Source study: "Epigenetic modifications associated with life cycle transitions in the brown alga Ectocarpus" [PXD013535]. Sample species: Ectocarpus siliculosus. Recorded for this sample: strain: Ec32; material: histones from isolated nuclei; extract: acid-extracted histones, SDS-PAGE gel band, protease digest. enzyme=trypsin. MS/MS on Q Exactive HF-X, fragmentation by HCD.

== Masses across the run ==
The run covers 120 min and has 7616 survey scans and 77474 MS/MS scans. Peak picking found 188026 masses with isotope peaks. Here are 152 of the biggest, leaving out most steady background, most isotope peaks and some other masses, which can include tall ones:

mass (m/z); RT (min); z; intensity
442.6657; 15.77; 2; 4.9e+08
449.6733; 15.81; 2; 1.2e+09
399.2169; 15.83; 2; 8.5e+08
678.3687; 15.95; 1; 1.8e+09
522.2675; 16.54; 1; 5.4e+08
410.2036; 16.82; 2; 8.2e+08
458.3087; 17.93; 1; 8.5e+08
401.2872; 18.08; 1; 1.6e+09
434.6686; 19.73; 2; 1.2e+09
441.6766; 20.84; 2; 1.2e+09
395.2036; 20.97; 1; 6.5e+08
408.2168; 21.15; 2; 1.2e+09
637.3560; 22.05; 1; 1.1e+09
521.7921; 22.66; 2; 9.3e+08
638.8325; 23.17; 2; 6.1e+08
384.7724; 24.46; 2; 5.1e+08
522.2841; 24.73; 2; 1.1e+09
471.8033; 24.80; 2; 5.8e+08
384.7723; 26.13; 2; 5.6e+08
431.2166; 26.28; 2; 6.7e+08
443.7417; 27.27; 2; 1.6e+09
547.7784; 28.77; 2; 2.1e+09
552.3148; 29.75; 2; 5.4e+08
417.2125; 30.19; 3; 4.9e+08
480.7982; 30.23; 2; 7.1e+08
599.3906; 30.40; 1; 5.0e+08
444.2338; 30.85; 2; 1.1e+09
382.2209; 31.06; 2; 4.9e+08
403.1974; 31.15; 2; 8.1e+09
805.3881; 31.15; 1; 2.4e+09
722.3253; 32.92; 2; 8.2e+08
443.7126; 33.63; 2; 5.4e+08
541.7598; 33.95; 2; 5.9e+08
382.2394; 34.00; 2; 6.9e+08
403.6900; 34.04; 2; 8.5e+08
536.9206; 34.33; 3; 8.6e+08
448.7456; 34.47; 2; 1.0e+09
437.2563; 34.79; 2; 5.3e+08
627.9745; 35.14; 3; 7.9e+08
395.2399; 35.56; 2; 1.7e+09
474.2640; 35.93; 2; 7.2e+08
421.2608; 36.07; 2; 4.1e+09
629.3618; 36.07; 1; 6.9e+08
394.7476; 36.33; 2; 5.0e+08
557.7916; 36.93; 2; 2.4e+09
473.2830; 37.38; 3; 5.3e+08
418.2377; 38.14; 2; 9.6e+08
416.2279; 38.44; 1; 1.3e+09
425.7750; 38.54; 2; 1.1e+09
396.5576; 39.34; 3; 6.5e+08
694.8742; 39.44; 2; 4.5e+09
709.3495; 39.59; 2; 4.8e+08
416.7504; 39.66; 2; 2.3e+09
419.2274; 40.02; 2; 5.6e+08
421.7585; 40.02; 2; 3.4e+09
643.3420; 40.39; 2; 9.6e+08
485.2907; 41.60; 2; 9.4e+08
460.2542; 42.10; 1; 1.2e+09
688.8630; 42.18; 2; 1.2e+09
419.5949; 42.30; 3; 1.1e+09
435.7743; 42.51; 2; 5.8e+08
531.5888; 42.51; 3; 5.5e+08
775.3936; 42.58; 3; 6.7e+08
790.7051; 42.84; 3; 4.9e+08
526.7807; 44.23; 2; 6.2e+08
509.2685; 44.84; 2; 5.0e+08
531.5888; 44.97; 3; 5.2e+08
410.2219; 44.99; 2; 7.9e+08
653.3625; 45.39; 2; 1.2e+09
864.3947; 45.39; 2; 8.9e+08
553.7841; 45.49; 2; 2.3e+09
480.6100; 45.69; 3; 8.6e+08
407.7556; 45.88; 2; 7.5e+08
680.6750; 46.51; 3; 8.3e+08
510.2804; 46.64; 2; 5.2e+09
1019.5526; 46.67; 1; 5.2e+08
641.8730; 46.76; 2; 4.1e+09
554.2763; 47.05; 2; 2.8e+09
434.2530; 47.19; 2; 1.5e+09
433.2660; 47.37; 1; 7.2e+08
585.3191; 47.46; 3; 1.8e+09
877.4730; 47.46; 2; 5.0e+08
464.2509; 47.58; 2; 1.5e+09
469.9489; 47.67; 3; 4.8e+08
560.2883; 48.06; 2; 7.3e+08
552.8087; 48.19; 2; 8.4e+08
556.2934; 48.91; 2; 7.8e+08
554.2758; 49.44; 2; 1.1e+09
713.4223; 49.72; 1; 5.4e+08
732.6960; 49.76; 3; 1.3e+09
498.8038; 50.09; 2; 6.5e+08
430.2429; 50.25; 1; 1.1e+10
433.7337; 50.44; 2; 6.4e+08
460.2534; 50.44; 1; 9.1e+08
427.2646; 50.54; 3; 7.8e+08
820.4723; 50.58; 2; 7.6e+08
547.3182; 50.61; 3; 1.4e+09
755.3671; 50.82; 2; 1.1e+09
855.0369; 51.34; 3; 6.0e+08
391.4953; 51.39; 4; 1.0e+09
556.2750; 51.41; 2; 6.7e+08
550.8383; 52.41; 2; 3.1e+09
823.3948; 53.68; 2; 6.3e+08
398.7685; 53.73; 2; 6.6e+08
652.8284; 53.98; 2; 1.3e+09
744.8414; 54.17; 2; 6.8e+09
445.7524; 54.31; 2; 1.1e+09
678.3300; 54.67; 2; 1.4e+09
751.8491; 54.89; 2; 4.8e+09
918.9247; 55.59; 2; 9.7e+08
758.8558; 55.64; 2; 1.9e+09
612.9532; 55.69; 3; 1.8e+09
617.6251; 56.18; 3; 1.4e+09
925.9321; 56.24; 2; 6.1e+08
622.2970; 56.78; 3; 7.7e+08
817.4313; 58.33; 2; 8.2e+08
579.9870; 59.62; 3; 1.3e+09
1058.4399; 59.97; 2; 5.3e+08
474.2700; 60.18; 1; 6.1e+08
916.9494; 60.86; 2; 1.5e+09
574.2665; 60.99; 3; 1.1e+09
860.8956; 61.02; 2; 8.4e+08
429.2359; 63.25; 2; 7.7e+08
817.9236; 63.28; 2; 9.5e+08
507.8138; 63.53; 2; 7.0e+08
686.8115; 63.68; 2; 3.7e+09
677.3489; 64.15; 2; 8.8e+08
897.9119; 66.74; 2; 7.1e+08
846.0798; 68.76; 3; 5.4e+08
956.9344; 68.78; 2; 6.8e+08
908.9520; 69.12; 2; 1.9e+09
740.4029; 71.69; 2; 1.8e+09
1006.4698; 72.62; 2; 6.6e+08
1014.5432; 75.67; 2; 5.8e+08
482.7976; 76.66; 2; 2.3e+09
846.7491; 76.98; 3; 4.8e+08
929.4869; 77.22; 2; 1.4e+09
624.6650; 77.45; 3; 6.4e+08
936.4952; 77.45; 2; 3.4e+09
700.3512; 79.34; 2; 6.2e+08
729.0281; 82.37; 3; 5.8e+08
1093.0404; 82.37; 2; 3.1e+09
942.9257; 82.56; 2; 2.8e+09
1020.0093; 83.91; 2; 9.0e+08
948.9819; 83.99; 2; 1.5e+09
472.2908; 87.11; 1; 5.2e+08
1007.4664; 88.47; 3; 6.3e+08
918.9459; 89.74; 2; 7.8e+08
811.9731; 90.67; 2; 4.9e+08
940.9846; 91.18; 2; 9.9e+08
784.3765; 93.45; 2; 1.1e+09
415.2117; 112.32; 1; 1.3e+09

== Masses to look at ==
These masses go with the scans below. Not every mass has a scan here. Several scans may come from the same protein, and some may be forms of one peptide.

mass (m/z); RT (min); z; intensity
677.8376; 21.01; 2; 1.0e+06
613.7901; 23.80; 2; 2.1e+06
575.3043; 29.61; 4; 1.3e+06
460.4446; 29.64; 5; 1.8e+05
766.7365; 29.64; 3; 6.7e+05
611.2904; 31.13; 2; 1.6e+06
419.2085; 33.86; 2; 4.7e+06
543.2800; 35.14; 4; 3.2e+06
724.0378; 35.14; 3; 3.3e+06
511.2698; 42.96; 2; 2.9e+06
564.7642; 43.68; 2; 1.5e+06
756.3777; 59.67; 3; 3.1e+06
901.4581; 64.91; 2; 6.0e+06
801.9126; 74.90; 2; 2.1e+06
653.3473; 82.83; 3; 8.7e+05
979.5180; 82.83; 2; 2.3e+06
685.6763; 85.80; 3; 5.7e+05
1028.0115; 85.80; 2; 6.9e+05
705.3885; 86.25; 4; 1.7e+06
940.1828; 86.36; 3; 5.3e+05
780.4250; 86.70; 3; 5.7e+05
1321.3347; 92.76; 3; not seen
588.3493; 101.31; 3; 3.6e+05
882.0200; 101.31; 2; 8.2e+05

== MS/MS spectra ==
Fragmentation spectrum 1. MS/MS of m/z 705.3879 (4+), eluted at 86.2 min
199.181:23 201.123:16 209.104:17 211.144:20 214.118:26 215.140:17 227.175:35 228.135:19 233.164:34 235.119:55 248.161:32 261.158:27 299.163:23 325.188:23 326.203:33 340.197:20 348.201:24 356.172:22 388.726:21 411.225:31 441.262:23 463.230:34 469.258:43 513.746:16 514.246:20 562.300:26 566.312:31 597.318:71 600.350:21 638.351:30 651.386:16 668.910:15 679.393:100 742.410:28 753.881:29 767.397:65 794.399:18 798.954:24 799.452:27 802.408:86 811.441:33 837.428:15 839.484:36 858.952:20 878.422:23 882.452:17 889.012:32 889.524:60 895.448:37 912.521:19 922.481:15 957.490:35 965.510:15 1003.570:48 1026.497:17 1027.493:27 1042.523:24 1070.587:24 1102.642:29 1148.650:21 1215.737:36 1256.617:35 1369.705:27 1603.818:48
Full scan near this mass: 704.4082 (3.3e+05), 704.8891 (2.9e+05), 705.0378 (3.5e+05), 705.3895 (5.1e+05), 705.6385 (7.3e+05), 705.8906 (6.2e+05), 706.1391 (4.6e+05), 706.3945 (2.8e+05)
Leading candidate: IFAHPLPLNVIPHIDVFQENLYTK - 0.99
Assigned peaks: {"y2": 248.161, "y3": 411.225, "y5": 638.351, "y6": 767.397, "y7": 895.448, "y8": 1042.523, "y10": 1256.617, "y11": 1369.705, "y12²⁺": 753.881, "y13": 1603.818, "y13²⁺": 802.408, "y14²⁺": 858.952, "y16²⁺": 965.510, "y18²⁺": 1070.587, "b2": 261.158, "b4": 469.258, "b5": 566.312, "b6": 679.393, "b6²⁺": 340.197, "b7²⁺": 388.726, "b8": 889.524, "b9": 1003.570, "b10": 1102.642, "b11": 1215.737, "b15²⁺": 839.484, "b16²⁺": 889.012, "y7-NH3": 878.422, "y9-H2O²⁺": 562.300, "a2": 233.164, "a4": 441.262, "int AH": 209.104, "int PL": 211.144, "int NV": 214.118, "int LN": 228.135, "int HP": 235.119, "int PLN": 325.188, "int HPL": 348.201, "int FAH": 356.172, "int PHID": 463.230}

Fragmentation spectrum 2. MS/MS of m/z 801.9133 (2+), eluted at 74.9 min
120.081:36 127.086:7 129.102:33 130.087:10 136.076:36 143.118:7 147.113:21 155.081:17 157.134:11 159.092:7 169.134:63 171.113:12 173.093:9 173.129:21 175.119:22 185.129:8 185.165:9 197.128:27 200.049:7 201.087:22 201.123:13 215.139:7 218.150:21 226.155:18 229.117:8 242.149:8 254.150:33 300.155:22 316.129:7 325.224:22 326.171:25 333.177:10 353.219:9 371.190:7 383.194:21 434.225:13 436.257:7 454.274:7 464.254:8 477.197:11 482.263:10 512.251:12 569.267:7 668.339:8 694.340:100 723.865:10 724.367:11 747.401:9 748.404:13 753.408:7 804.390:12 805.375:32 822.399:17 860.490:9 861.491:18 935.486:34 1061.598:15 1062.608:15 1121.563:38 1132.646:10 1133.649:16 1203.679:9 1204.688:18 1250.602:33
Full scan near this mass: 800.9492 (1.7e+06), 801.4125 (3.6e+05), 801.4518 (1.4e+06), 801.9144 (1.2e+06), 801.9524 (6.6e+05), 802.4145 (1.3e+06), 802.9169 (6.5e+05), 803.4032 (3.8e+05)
Leading candidate: VGPVEWLQPYTDAK - 0.99
Assigned peaks: {"y1": 147.113, "y2": 218.150, "y3": 333.177, "y4": 434.225, "y6": 694.340, "y7": 822.399, "y8": 935.486, "y9": 1121.563, "y10": 1250.602, "y12²⁺": 723.865, "b3": 254.150, "b4": 353.219, "b5": 482.263, "b6": 668.339, "y1-NH3": 130.087, "y2-NH3": 201.123, "y7-H2O": 804.390, "y7-NH3": 805.375, "b5-H2O": 464.254, "a2": 129.102, "a3": 226.155, "a4": 325.224, "int GP-CO": 127.086, "int GP": 155.081, "int PV-CO": 169.134, "int PV": 197.128, "int VE": 229.117, "int LQ": 242.149, "int EW": 316.129, "int PVE": 326.171, "int GPVE": 383.194, "int PYTD": 477.197, "int PVEW": 512.251, "immonium Y": 136.076, "immonium W": 159.092, "y12²⁺ isotope": 724.367}

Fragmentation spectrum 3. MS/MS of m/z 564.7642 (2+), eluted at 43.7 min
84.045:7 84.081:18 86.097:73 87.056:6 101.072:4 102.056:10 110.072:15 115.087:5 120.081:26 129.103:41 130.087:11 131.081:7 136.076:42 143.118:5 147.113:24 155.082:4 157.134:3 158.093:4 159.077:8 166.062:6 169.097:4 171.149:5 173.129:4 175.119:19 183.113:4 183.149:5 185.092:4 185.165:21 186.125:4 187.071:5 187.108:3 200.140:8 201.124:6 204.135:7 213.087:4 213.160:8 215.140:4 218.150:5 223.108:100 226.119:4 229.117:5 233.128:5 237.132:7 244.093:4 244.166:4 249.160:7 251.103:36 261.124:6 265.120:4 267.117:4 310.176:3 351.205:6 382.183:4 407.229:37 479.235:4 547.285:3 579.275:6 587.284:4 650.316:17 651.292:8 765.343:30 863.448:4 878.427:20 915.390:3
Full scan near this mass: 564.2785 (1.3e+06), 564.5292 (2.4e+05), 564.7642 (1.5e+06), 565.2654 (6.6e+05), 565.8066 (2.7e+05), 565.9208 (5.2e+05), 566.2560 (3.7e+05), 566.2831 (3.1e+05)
Leading candidate: SYIDAGDPYK - 0.99
Assigned peaks: {"y1": 147.113, "y2": 310.176, "y3": 407.229, "y5": 579.275, "y6": 650.316, "y7": 765.343, "y8": 878.427, "b2": 251.103, "y1-H2O": 129.103, "y1-NH3": 130.087, "a2": 223.108, "int DA-CO": 159.077, "int DP-CO": 185.092, "int DA": 187.071, "int ID-CO": 201.124, "int DP": 213.087, "int ID": 229.117, "int PY-CO": 233.128, "int DAG": 244.093, "int PY": 261.124, "immonium K-NH3": 84.081, "immonium L/I": 86.097, "immonium Y": 136.076}

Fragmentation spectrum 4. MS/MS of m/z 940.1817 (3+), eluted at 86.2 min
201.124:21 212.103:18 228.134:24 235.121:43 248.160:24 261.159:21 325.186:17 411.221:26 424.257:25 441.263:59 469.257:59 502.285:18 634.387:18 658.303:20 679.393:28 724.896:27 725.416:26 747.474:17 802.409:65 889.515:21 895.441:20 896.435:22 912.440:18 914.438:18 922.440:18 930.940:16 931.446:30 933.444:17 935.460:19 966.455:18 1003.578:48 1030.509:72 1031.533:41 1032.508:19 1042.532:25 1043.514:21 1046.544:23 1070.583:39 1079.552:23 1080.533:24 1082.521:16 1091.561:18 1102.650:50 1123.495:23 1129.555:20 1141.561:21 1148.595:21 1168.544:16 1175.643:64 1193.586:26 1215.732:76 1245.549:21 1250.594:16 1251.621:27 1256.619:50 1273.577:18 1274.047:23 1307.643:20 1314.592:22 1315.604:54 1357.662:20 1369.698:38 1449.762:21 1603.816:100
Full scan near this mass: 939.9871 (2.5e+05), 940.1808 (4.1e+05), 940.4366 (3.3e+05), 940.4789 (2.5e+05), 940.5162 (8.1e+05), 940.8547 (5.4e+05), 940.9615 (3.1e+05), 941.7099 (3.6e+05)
The same neutral mass as scan 1, in a different charge state and at about the same time. Shared peaks include that scan's y3, y7, y8, y10, y11, y13, y13²⁺ and y18²⁺.
Leading candidate: IFAHPLPLNVIPHIDVFQENLYTK - 0.99
Assigned peaks: {"y2": 248.160, "y3": 411.221, "y7": 895.441, "y8": 1042.532, "y10": 1256.619, "y11": 1369.698, "y13": 1603.816, "y13²⁺": 802.409, "y18²⁺": 1070.583, "y20²⁺": 1175.643, "b2": 261.159, "b4": 469.257, "b6": 679.393, "b8": 889.515, "b9": 1003.578, "b9²⁺": 502.285, "b10": 1102.650, "b11": 1215.732, "b13²⁺": 725.416, "a4": 441.263, "int LN": 228.134, "int HP": 235.121, "int PLN": 325.186, "int PLNV": 424.257}

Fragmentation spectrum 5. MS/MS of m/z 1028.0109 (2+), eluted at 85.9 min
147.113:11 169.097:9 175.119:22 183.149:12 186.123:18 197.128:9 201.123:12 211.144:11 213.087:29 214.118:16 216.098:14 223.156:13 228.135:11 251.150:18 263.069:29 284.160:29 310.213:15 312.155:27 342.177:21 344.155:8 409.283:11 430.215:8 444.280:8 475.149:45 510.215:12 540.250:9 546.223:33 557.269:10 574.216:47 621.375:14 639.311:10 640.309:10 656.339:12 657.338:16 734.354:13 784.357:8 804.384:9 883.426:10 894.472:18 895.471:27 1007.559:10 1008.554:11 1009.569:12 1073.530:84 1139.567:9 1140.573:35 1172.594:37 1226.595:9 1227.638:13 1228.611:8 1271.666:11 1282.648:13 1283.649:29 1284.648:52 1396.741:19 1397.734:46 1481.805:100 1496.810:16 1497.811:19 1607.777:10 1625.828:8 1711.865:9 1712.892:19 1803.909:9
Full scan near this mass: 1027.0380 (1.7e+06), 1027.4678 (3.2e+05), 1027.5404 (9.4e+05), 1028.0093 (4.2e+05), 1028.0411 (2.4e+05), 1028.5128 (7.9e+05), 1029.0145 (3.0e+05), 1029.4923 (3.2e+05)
Leading candidate: M(ox)DPDVPLVVPEINLEAC(cam)K - 0.90
Assigned peaks: {"y1": 147.113, "y6": 734.354, "y9": 1073.530, "y10": 1172.594, "y11": 1271.666, "y13": 1481.805, "b2": 263.069, "b4": 475.149, "b5": 574.216, "b7": 784.357, "b8": 883.426, "a5": 546.223, "int VPL": 310.213, "int PDV": 312.155, "int VPLV": 409.283}

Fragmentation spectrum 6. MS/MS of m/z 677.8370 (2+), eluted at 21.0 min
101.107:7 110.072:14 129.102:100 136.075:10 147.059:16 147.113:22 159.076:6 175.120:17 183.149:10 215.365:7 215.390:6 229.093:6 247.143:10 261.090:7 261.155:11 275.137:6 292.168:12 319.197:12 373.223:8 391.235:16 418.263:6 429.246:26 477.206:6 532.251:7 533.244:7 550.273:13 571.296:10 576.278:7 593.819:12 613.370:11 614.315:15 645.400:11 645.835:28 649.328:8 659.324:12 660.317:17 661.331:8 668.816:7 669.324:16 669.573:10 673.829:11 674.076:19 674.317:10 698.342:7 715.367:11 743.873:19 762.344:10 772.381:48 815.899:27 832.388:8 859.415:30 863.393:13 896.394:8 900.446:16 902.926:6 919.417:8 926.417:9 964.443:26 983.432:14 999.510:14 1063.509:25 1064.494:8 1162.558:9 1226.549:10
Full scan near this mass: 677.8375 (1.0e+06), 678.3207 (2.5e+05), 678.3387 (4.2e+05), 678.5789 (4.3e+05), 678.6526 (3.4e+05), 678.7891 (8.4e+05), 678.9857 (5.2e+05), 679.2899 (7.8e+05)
Leading candidate: KYVTTGEM(ox)PANK - 0.99
Assigned peaks: {"y1": 147.113, "y2": 261.155, "y4": 429.246, "y5": 576.278, "y7": 762.344, "y8": 863.393, "y9": 964.443, "y10": 1063.509, "y10²⁺": 532.251, "y11": 1226.549, "b2": 292.168, "b3": 391.235, "b8": 926.417, "y1-H2O": 129.102, "y7-CH4SO": 698.342, "y9-CH4SO": 900.446, "y10-CH4SO": 999.510, "b2-NH3": 275.137, "b3-H2O": 373.223, "a1": 101.107, "prec-CH4SO²⁺": 645.835, "prec-NH3²⁺": 669.324, "immonium Y": 136.075}

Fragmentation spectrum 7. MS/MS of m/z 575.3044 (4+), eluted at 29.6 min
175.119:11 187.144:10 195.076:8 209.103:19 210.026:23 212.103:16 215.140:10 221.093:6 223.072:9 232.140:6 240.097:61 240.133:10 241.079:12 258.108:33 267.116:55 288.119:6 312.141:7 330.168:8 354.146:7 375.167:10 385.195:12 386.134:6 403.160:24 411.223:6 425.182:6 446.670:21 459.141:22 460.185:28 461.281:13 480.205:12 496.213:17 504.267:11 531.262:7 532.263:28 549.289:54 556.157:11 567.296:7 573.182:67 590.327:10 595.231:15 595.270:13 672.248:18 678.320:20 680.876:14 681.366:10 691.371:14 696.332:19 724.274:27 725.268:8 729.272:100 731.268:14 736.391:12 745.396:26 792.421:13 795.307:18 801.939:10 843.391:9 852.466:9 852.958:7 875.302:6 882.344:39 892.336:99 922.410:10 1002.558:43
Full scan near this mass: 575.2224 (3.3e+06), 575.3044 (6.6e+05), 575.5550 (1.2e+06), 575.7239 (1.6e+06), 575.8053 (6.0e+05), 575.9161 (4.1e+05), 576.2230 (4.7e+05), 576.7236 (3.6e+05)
Leading candidate: AHSEAVTIETEKPITTESARK - 0.99
Assigned peaks: {"y4": 461.281, "y5": 590.327, "y6": 691.371, "y7": 792.421, "y9": 1002.558, "y12²⁺": 680.876, "y13²⁺": 745.396, "y14²⁺": 801.939, "y15²⁺": 852.466, "b2": 209.103, "b4": 425.182, "b5": 496.213, "b7": 696.332, "y13-H2O²⁺": 736.391, "b7-H2O": 678.320}

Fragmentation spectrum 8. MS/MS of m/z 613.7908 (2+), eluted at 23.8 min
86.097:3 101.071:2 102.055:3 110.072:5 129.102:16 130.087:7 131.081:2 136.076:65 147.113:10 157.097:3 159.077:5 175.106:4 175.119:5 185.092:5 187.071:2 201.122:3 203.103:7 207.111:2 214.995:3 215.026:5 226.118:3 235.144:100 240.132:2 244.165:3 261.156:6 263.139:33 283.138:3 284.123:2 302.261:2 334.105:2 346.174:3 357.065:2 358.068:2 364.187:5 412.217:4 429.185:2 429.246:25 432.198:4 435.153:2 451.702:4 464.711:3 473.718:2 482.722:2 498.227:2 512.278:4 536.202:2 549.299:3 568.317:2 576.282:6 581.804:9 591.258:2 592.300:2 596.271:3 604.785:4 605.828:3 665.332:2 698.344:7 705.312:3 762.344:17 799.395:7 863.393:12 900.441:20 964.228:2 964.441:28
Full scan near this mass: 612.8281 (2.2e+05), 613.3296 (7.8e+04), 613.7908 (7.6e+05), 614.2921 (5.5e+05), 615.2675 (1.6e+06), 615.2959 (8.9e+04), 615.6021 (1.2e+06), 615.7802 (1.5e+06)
Relative to scan 6, this peptide measures about 128.09 Da lighter. Recurring here: scan 6's y1, y2, y4, y5, y7, y8 and y9. Shifted by that mass: that scan's b3 to 263.139 (b2 here).
Leading candidate: YVTTGEM(ox)PANK - 0.99
Assigned peaks: {"y1": 147.113, "y2": 261.156, "y4": 429.246, "y5": 576.282, "y7": 762.344, "y8": 863.393, "y8²⁺": 432.198, "y9": 964.441, "y9²⁺": 482.722, "b2": 263.139, "b3": 364.187, "y1-H2O": 129.102, "y1-NH3": 130.087, "y4-NH3": 412.217, "y7-CH4SO": 698.344, "y8-CH4SO": 799.395, "y9-CH4SO": 900.441, "y9-H2O²⁺": 473.718, "b3-H2O": 346.174, "a2": 235.144, "prec-H2O²⁺": 604.785, "int TG-CO": 131.081, "int TG": 159.077, "int TT-CO": 175.106, "int TT-H2O": 185.092, "int GE": 187.071, "int VT": 201.122, "int TT": 203.103, "int PAN": 283.138, "int GEM(ox)": 334.105, "int TGEM(ox)": 435.153, "immonium E": 102.055, "immonium Y": 136.076}

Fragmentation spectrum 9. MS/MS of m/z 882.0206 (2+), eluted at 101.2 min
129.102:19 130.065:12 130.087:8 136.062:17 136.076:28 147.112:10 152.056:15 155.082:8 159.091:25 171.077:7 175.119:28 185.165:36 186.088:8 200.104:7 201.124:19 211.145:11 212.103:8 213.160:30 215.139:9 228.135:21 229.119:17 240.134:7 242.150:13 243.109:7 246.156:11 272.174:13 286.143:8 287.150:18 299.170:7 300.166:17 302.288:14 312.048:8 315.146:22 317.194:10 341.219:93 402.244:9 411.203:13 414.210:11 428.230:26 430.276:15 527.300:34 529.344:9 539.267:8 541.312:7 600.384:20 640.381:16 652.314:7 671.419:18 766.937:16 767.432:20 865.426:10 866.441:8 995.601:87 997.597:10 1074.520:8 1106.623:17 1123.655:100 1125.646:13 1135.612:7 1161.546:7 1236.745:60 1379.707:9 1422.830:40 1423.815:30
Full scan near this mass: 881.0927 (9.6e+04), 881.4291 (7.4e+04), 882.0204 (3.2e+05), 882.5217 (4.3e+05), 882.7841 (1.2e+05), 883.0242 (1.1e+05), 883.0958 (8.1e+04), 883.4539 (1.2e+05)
Leading candidate: LVQWLQNPIAAVLAAR - 0.99
Assigned peaks: {"y1": 175.119, "y2": 246.156, "y3": 317.194, "y4": 430.276, "y5": 529.344, "y6": 600.384, "y7": 671.419, "y10": 995.601, "y11": 1123.655, "y12": 1236.745, "y13": 1422.830, "b2": 213.160, "b3": 341.219, "b4": 527.300, "b5": 640.381, "y3-NH3": 300.166, "y11-NH3": 1106.623, "y14-NH3²⁺": 767.432, "a2": 185.165, "int PI": 211.145, "int NP": 212.103, "int VQ": 228.135, "int LQ": 242.150, "int QN": 243.109, "int QW-CO": 287.150, "int QW": 315.146, "int QWL": 428.230, "immonium W": 159.091}

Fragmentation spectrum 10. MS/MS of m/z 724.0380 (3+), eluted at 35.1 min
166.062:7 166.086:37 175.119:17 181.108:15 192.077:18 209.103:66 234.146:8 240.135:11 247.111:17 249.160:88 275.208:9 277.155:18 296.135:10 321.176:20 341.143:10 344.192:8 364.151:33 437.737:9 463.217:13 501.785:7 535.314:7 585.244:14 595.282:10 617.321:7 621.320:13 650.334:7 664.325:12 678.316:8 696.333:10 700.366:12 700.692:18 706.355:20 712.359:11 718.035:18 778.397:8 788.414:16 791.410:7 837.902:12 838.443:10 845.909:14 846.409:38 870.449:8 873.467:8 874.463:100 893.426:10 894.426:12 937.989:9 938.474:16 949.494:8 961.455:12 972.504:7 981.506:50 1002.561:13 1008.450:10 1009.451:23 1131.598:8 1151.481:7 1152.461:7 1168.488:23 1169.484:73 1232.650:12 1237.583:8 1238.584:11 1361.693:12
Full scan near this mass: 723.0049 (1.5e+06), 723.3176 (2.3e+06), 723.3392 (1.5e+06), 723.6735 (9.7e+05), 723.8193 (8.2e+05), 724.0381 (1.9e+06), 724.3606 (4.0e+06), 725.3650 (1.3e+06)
Compared with scan 7, this peptide measures about 128.10 Da lighter. Shared peaks include that scan's b2 and b7. Shifted by that mass, divided by the ion's charge: scan 7's y7 to 664.325 (y6 here), y9 to 874.463 (y8 here), y15²⁺ to 788.414 (y14²⁺ here).
Leading candidate: AHSEAVTIETEKPITTESAR - 0.99
Assigned peaks: {"y1": 175.119, "y6": 664.325, "y8": 874.463, "y8²⁺": 437.737, "y9": 1002.561, "y9²⁺": 501.785, "y10": 1131.598, "y11": 1232.650, "y12": 1361.693, "y14²⁺": 788.414, "y16²⁺": 873.467, "y17²⁺": 937.989, "y18²⁺": 981.506, "b2": 209.103, "b3": 296.135, "b6": 595.282, "b7": 696.333, "y18-H2O²⁺": 972.504, "b7-H2O": 678.316, "b8-H2O": 791.410, "a2": 181.108, "prec-H2O³⁺": 718.035}

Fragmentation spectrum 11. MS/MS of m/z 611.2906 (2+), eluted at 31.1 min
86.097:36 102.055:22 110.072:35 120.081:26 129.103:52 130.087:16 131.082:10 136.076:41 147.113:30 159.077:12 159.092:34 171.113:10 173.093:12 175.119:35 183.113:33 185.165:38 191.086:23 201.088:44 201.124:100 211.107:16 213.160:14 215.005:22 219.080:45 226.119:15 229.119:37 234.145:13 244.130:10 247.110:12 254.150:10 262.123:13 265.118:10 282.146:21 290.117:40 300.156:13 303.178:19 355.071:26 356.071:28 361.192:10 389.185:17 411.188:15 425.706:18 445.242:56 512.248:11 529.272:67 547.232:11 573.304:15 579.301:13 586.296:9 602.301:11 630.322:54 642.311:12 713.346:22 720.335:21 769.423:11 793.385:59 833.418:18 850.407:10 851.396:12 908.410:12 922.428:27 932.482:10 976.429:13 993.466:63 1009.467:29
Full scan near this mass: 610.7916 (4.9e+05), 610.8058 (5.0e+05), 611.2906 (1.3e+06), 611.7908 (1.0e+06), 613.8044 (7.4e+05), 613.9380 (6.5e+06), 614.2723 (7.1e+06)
Leading candidate: EVAEYTPEQR - 0.99
Assigned peaks: {"y1": 175.119, "y2": 303.178, "y4": 529.272, "y5": 630.322, "y6": 793.385, "y7": 922.428, "y8": 993.466, "b2": 229.119, "b3": 300.156, "y4-NH3": 512.248, "b2-H2O": 211.107, "b3-H2O": 282.146, "b4-H2O": 411.188, "a1": 102.055, "a2": 201.124, "immonium Y": 136.076}
Likely interfering peptide: LAWHASGTYSK, charge 2, m/z 610.81; its peaks: y1 147.113, y2 234.145, b5 579.301, y6 642.311, y7 713.346, y8 850.407

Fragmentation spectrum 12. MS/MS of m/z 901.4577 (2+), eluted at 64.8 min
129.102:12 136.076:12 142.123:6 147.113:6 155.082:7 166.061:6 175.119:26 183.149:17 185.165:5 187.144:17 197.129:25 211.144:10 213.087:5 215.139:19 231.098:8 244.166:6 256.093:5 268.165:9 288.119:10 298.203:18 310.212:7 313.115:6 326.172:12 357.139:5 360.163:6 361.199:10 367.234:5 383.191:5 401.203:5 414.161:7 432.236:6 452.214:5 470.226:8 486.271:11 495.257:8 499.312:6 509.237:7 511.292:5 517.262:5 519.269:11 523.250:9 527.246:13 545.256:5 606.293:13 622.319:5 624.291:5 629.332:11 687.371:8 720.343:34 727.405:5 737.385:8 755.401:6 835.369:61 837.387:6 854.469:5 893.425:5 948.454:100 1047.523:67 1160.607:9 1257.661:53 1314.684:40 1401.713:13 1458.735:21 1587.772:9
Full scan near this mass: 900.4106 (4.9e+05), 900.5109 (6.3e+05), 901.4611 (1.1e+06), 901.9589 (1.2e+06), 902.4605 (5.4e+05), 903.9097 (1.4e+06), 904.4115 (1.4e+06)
Leading candidate: LTEGSGPIVIDNSSAWR - 0.99
Assigned peaks: {"y1": 175.119, "y2": 361.199, "y3": 432.236, "y4": 519.269, "y6": 720.343, "y7": 835.369, "y8": 948.454, "y9": 1047.523, "y10": 1160.607, "y11": 1257.661, "y11²⁺": 629.332, "y12": 1314.684, "y13": 1401.713, "y14": 1458.735, "y15": 1587.772, "b2": 215.139, "b4": 401.203, "b6": 545.256, "b8": 755.401, "b9": 854.469, "b2-H2O": 197.129, "b3-H2O": 326.172, "b4-H2O": 383.191, "b5-H2O": 470.226, "b6-H2O": 527.246, "b8-H2O": 737.385, "a2": 187.144, "a6": 517.262, "a8": 727.405, "int GP": 155.082, "int PI-CO": 183.149, "int PI": 211.144, "int TE-H2O": 213.087, "int TE": 231.098, "int GPI": 268.165, "int TEG": 288.119, "int PIV": 310.212, "int GPIV": 367.234}

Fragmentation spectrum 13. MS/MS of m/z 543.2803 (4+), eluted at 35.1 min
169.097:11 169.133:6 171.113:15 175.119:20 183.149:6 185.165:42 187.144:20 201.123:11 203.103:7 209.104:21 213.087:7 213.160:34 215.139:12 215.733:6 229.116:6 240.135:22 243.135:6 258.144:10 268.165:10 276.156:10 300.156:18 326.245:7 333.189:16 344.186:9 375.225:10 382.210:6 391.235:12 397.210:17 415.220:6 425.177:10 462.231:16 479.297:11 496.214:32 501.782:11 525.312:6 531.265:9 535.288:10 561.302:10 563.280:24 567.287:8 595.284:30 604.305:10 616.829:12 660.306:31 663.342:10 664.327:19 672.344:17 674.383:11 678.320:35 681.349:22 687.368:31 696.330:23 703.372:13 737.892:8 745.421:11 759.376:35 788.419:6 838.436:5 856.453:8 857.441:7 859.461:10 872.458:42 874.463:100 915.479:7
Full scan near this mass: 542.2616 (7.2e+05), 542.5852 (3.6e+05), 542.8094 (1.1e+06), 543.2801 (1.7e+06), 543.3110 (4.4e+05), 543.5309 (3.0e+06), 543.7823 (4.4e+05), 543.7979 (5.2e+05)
Same neutral mass as scan 10, at another charge and at about the same time. The peaks in common include that scan's b2, b6, b7, y1, y6, y8, y9²⁺ and y14²⁺.
Leading candidate: AHSEAVTIETEKPITTESAR - 0.99
Assigned peaks: {"y1": 175.119, "y3": 333.189, "y4": 462.231, "y5": 563.280, "y6": 664.327, "y8": 874.463, "y9²⁺": 501.782, "y11²⁺": 616.829, "y12²⁺": 681.349, "y13²⁺": 737.892, "y14²⁺": 788.419, "b2": 209.104, "b4": 425.177, "b5": 496.214, "b6": 595.284, "b7": 696.330, "y8-H2O": 856.453, "y8-NH3": 857.441, "y12-H2O²⁺": 672.344, "b7-H2O": 678.320, "a6": 567.287, "int AV": 171.113, "int TI-CO": 187.144, "int VT": 201.123, "int TT": 203.103, "int TI": 215.139, "int EK-H2O": 240.135, "int IE": 243.135, "int EK": 258.144, "int EAV": 300.156}
Likely interfering peptide: LVIVENNQR, charge 2, m/z 542.81; its peaks: b2 213.160, b3 326.245, y4 531.265, y5 660.306, y6 759.376, y7 872.458

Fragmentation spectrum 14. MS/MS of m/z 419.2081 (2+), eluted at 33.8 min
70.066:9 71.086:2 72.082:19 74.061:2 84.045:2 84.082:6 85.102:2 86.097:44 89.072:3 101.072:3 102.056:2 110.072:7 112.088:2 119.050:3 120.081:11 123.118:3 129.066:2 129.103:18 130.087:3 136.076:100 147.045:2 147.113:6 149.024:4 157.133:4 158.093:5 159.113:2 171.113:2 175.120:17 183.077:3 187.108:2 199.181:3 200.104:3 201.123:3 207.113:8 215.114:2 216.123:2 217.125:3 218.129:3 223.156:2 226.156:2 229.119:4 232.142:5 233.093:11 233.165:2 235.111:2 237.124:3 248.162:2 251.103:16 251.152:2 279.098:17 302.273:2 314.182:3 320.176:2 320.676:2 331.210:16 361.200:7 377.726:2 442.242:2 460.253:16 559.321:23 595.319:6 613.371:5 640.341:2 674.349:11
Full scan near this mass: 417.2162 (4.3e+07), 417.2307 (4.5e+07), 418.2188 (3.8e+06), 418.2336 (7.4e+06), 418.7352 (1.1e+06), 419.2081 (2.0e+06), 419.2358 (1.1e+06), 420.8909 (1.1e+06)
Leading candidate: YDVEVGR - 0.99
Assigned peaks: {"y1": 175.120, "y2": 232.142, "y3": 331.210, "y4": 460.253, "y5": 559.321, "y6": 674.349, "b2": 279.098, "y1-NH3": 158.093, "y2-NH3": 215.114, "y3-NH3": 314.182, "y4-H2O": 442.242, "a2": 251.103, "int VE-CO": 201.123, "int VE": 229.119, "immonium V": 72.082, "immonium E-H2O": 84.045, "immonium E": 102.056, "immonium R-NH3": 112.088, "immonium Y": 136.076}

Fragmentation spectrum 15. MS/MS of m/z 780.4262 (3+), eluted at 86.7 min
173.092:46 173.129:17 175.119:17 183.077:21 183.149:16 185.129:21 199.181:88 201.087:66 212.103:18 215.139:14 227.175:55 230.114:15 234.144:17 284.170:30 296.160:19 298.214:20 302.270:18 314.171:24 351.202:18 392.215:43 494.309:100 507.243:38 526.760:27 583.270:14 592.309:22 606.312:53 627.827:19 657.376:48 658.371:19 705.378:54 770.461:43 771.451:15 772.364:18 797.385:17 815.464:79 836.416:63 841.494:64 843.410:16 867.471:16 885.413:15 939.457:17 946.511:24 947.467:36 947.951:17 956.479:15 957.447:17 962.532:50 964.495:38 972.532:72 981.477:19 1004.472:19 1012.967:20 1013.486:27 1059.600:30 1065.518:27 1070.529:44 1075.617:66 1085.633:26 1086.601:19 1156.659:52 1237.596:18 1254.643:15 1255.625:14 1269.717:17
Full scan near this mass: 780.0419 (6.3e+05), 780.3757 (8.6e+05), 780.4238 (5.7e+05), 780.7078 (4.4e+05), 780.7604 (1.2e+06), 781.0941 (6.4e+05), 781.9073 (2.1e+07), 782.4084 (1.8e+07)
Leading candidate: LIANPNC(pam)TTAIAIMALYPLHK - 0.70
Assigned peaks: {"y2": 284.170, "y4": 494.309, "y5": 657.376, "y6": 770.461, "y7": 841.494, "y8": 972.532, "y9": 1085.633, "y10": 1156.659, "y11": 1269.717, "y17²⁺": 964.495, "b2": 227.175, "b3": 298.214, "b7": 797.385, "b10": 1070.529, "b12": 1254.643, "b9-H2O": 981.477, "a2": 199.181}

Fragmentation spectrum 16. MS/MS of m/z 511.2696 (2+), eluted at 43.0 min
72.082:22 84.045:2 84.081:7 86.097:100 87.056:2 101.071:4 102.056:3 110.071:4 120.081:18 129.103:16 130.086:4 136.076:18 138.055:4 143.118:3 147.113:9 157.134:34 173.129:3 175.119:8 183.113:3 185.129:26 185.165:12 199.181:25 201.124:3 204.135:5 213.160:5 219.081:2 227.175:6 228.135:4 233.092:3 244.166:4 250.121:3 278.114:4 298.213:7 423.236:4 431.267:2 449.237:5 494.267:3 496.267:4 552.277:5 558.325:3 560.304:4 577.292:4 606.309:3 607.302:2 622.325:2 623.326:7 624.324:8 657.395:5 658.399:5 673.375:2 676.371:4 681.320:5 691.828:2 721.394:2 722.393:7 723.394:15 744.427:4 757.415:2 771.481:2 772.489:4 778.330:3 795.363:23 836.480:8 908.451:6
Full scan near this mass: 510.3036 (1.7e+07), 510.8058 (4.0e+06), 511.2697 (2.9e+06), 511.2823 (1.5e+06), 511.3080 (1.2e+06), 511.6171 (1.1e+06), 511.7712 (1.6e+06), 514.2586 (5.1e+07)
Leading candidate: ILNEEFTR - 0.99
Assigned peaks: {"y1": 175.119, "y3": 423.236, "y4": 552.277, "y5": 681.320, "y6": 795.363, "y7": 908.451, "b2": 227.175, "y6-NH3": 778.330, "a2": 199.181, "immonium E-H2O": 84.045, "immonium L/I": 86.097, "immonium N": 87.056, "immonium E": 102.056, "immonium F": 120.081}

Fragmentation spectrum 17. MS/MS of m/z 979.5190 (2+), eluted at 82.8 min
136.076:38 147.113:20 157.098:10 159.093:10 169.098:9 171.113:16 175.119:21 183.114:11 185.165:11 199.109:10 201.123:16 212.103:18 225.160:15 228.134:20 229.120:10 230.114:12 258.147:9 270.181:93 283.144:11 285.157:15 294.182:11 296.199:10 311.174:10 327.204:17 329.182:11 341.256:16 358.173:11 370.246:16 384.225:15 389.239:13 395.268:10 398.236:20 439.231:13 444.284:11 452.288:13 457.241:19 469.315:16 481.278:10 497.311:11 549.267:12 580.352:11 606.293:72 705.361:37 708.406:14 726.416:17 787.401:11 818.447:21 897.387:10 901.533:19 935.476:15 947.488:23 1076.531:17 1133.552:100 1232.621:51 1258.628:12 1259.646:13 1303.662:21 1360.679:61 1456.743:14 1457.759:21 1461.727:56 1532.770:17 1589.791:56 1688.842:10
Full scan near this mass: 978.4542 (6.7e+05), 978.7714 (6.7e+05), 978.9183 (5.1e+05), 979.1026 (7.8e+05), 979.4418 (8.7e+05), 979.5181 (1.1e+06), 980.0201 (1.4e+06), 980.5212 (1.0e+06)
Leading candidate: VGIVGATGAVGEEIVGC(cam)LEK - 0.99
Assigned peaks: {"y1": 147.113, "y3": 389.239, "y4": 549.267, "y5": 606.293, "y6": 705.361, "y7": 818.447, "y8": 947.488, "y9": 1076.531, "y10": 1133.552, "y11": 1232.621, "y12": 1303.662, "y13": 1360.679, "y14": 1461.727, "y15": 1532.770, "y16": 1589.791, "y17": 1688.842, "b2": 157.098, "b3": 270.181, "b6": 497.311, "b9": 726.416, "y2-H2O": 258.147, "b7-H2O": 580.352, "b9-H2O": 708.406, "a6": 469.315, "int GI": 171.113, "int GAT-H2O": 212.103, "int VGA": 228.134, "int GAT": 230.114, "int GAVG": 285.157, "int GIVG": 327.204, "int VGAT": 329.182}

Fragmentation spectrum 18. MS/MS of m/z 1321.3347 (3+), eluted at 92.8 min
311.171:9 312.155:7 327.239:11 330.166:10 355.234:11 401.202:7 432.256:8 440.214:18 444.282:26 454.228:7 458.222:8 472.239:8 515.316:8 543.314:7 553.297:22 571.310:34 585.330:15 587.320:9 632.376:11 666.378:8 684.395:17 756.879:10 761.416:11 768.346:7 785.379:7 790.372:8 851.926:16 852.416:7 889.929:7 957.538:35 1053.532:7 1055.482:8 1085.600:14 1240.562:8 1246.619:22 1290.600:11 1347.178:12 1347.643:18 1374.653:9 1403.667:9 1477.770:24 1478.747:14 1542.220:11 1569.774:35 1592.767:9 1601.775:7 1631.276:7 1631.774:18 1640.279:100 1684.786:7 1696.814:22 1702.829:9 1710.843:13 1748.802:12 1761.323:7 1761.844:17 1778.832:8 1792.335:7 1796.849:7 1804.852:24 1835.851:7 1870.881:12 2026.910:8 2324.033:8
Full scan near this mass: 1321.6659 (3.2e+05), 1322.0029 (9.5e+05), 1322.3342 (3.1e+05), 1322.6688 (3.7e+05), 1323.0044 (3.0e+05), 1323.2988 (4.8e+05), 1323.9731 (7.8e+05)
Leading candidate: unidentified

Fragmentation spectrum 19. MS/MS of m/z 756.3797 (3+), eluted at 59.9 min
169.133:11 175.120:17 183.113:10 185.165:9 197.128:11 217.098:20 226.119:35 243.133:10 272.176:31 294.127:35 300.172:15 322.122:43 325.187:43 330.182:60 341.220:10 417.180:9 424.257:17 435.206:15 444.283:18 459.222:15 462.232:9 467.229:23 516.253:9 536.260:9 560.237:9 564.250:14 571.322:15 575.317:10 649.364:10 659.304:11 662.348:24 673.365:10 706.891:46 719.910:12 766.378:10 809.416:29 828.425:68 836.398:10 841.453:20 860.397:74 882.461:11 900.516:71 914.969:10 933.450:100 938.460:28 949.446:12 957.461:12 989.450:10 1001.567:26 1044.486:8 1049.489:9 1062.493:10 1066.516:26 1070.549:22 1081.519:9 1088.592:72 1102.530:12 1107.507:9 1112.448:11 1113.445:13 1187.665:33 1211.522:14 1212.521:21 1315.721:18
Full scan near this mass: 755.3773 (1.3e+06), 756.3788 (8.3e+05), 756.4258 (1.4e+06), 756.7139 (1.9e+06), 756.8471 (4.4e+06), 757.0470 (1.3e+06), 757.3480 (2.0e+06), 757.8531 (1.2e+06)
Leading candidate: VKETPM(ox)GEVTIQEFSLESAR - 0.90
Assigned peaks: {"y1": 175.120, "y4": 462.232, "y5": 575.317, "y6": 662.348, "y7": 809.416, "y8": 938.460, "y9": 1066.516, "y9-NH3": 1049.489, "b10-NH3²⁺": 536.260}
Likely interfering peptide: VPQVSTPTLVEVSR, charge 2, m/z 756.42; its peaks: b2 197.128, b3 325.187, b4 424.257, y8 900.516, y9 1001.567, y10 1088.592, y11 1187.665, y12 1315.721

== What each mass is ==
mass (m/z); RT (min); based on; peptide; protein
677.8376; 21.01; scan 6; KYVTTGEM(ox)PANK; aspartate-semialdehyde dehydrogenase (D7FQ51)
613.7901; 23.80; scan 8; YVTTGEM(ox)PANK; aspartate-semialdehyde dehydrogenase (D7FQ51)
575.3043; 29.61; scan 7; AHSEAVTIETEKPITTESARK; aspartate-semialdehyde dehydrogenase (D7FQ51)
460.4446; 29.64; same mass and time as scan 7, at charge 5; AHSEAVTIETEKPITTESARK; aspartate-semialdehyde dehydrogenase (D7FQ51)
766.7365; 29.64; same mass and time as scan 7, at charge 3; AHSEAVTIETEKPITTESARK; aspartate-semialdehyde dehydrogenase (D7FQ51)
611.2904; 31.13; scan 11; EVAEYTPEQR; FECH
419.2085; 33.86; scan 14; YDVEVGR; aspartate-semialdehyde dehydrogenase (D7FQ51)
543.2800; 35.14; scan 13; AHSEAVTIETEKPITTESAR; aspartate-semialdehyde dehydrogenase (D7FQ51)
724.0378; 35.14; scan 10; AHSEAVTIETEKPITTESAR; aspartate-semialdehyde dehydrogenase (D7FQ51)
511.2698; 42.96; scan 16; ILNEEFTR; FECH
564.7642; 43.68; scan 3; SYIDAGDPYK; FECH
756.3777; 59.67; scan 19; VKETPM(ox)GEVTIQEFSLESAR; aspartate-semialdehyde dehydrogenase (D7FQ51)
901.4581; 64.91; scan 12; LTEGSGPIVIDNSSAWR; aspartate-semialdehyde dehydrogenase (D7FQ51)
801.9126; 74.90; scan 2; VGPVEWLQPYTDAK; FECH
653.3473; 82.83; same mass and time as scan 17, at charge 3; VGIVGATGAVGEEIVGC(cam)LEK; aspartate-semialdehyde dehydrogenase (D7FQ51)
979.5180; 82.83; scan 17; VGIVGATGAVGEEIVGC(cam)LEK; aspartate-semialdehyde dehydrogenase (D7FQ51)
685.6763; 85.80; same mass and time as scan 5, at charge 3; M(ox)DPDVPLVVPEINLEAC(cam)K; aspartate-semialdehyde dehydrogenase (D7FQ51)
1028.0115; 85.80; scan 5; M(ox)DPDVPLVVPEINLEAC(cam)K; aspartate-semialdehyde dehydrogenase (D7FQ51)
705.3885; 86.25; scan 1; IFAHPLPLNVIPHIDVFQENLYTK; aspartate-semialdehyde dehydrogenase (D7FQ51)
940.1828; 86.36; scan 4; IFAHPLPLNVIPHIDVFQENLYTK; aspartate-semialdehyde dehydrogenase (D7FQ51)
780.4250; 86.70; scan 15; LIANPNC(pam)TTAIAIMALYPLHK (uncertain); aspartate-semialdehyde dehydrogenase (D7FQ51), if the peptide is right
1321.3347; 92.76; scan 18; unlabelled; -
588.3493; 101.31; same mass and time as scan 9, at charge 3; LVQWLQNPIAAVLAAR; FECH
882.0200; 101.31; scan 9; LVQWLQNPIAAVLAAR; FECH

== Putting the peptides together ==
- Scans 1, 4, 5, 6, 7, 8, 10, 12, 13, 14, 17 and 19: 10 peptides of aspartate-semialdehyde dehydrogenase (Esi_0002_0158, D7FQ51). These scans cover residues 9-28, 48-67, 88-122, 178-213, 245-265 and 294-300 of its 348 residues. Scan 15 may belong here too.
- Scans 2, 3, 9, 11 and 16: 5 peptides of Ferrochelatase (FECH, D7FNI1). These scans cover residues 160-175, 264-271, 306-315, 331-340 and 387-400 of its 582 residues.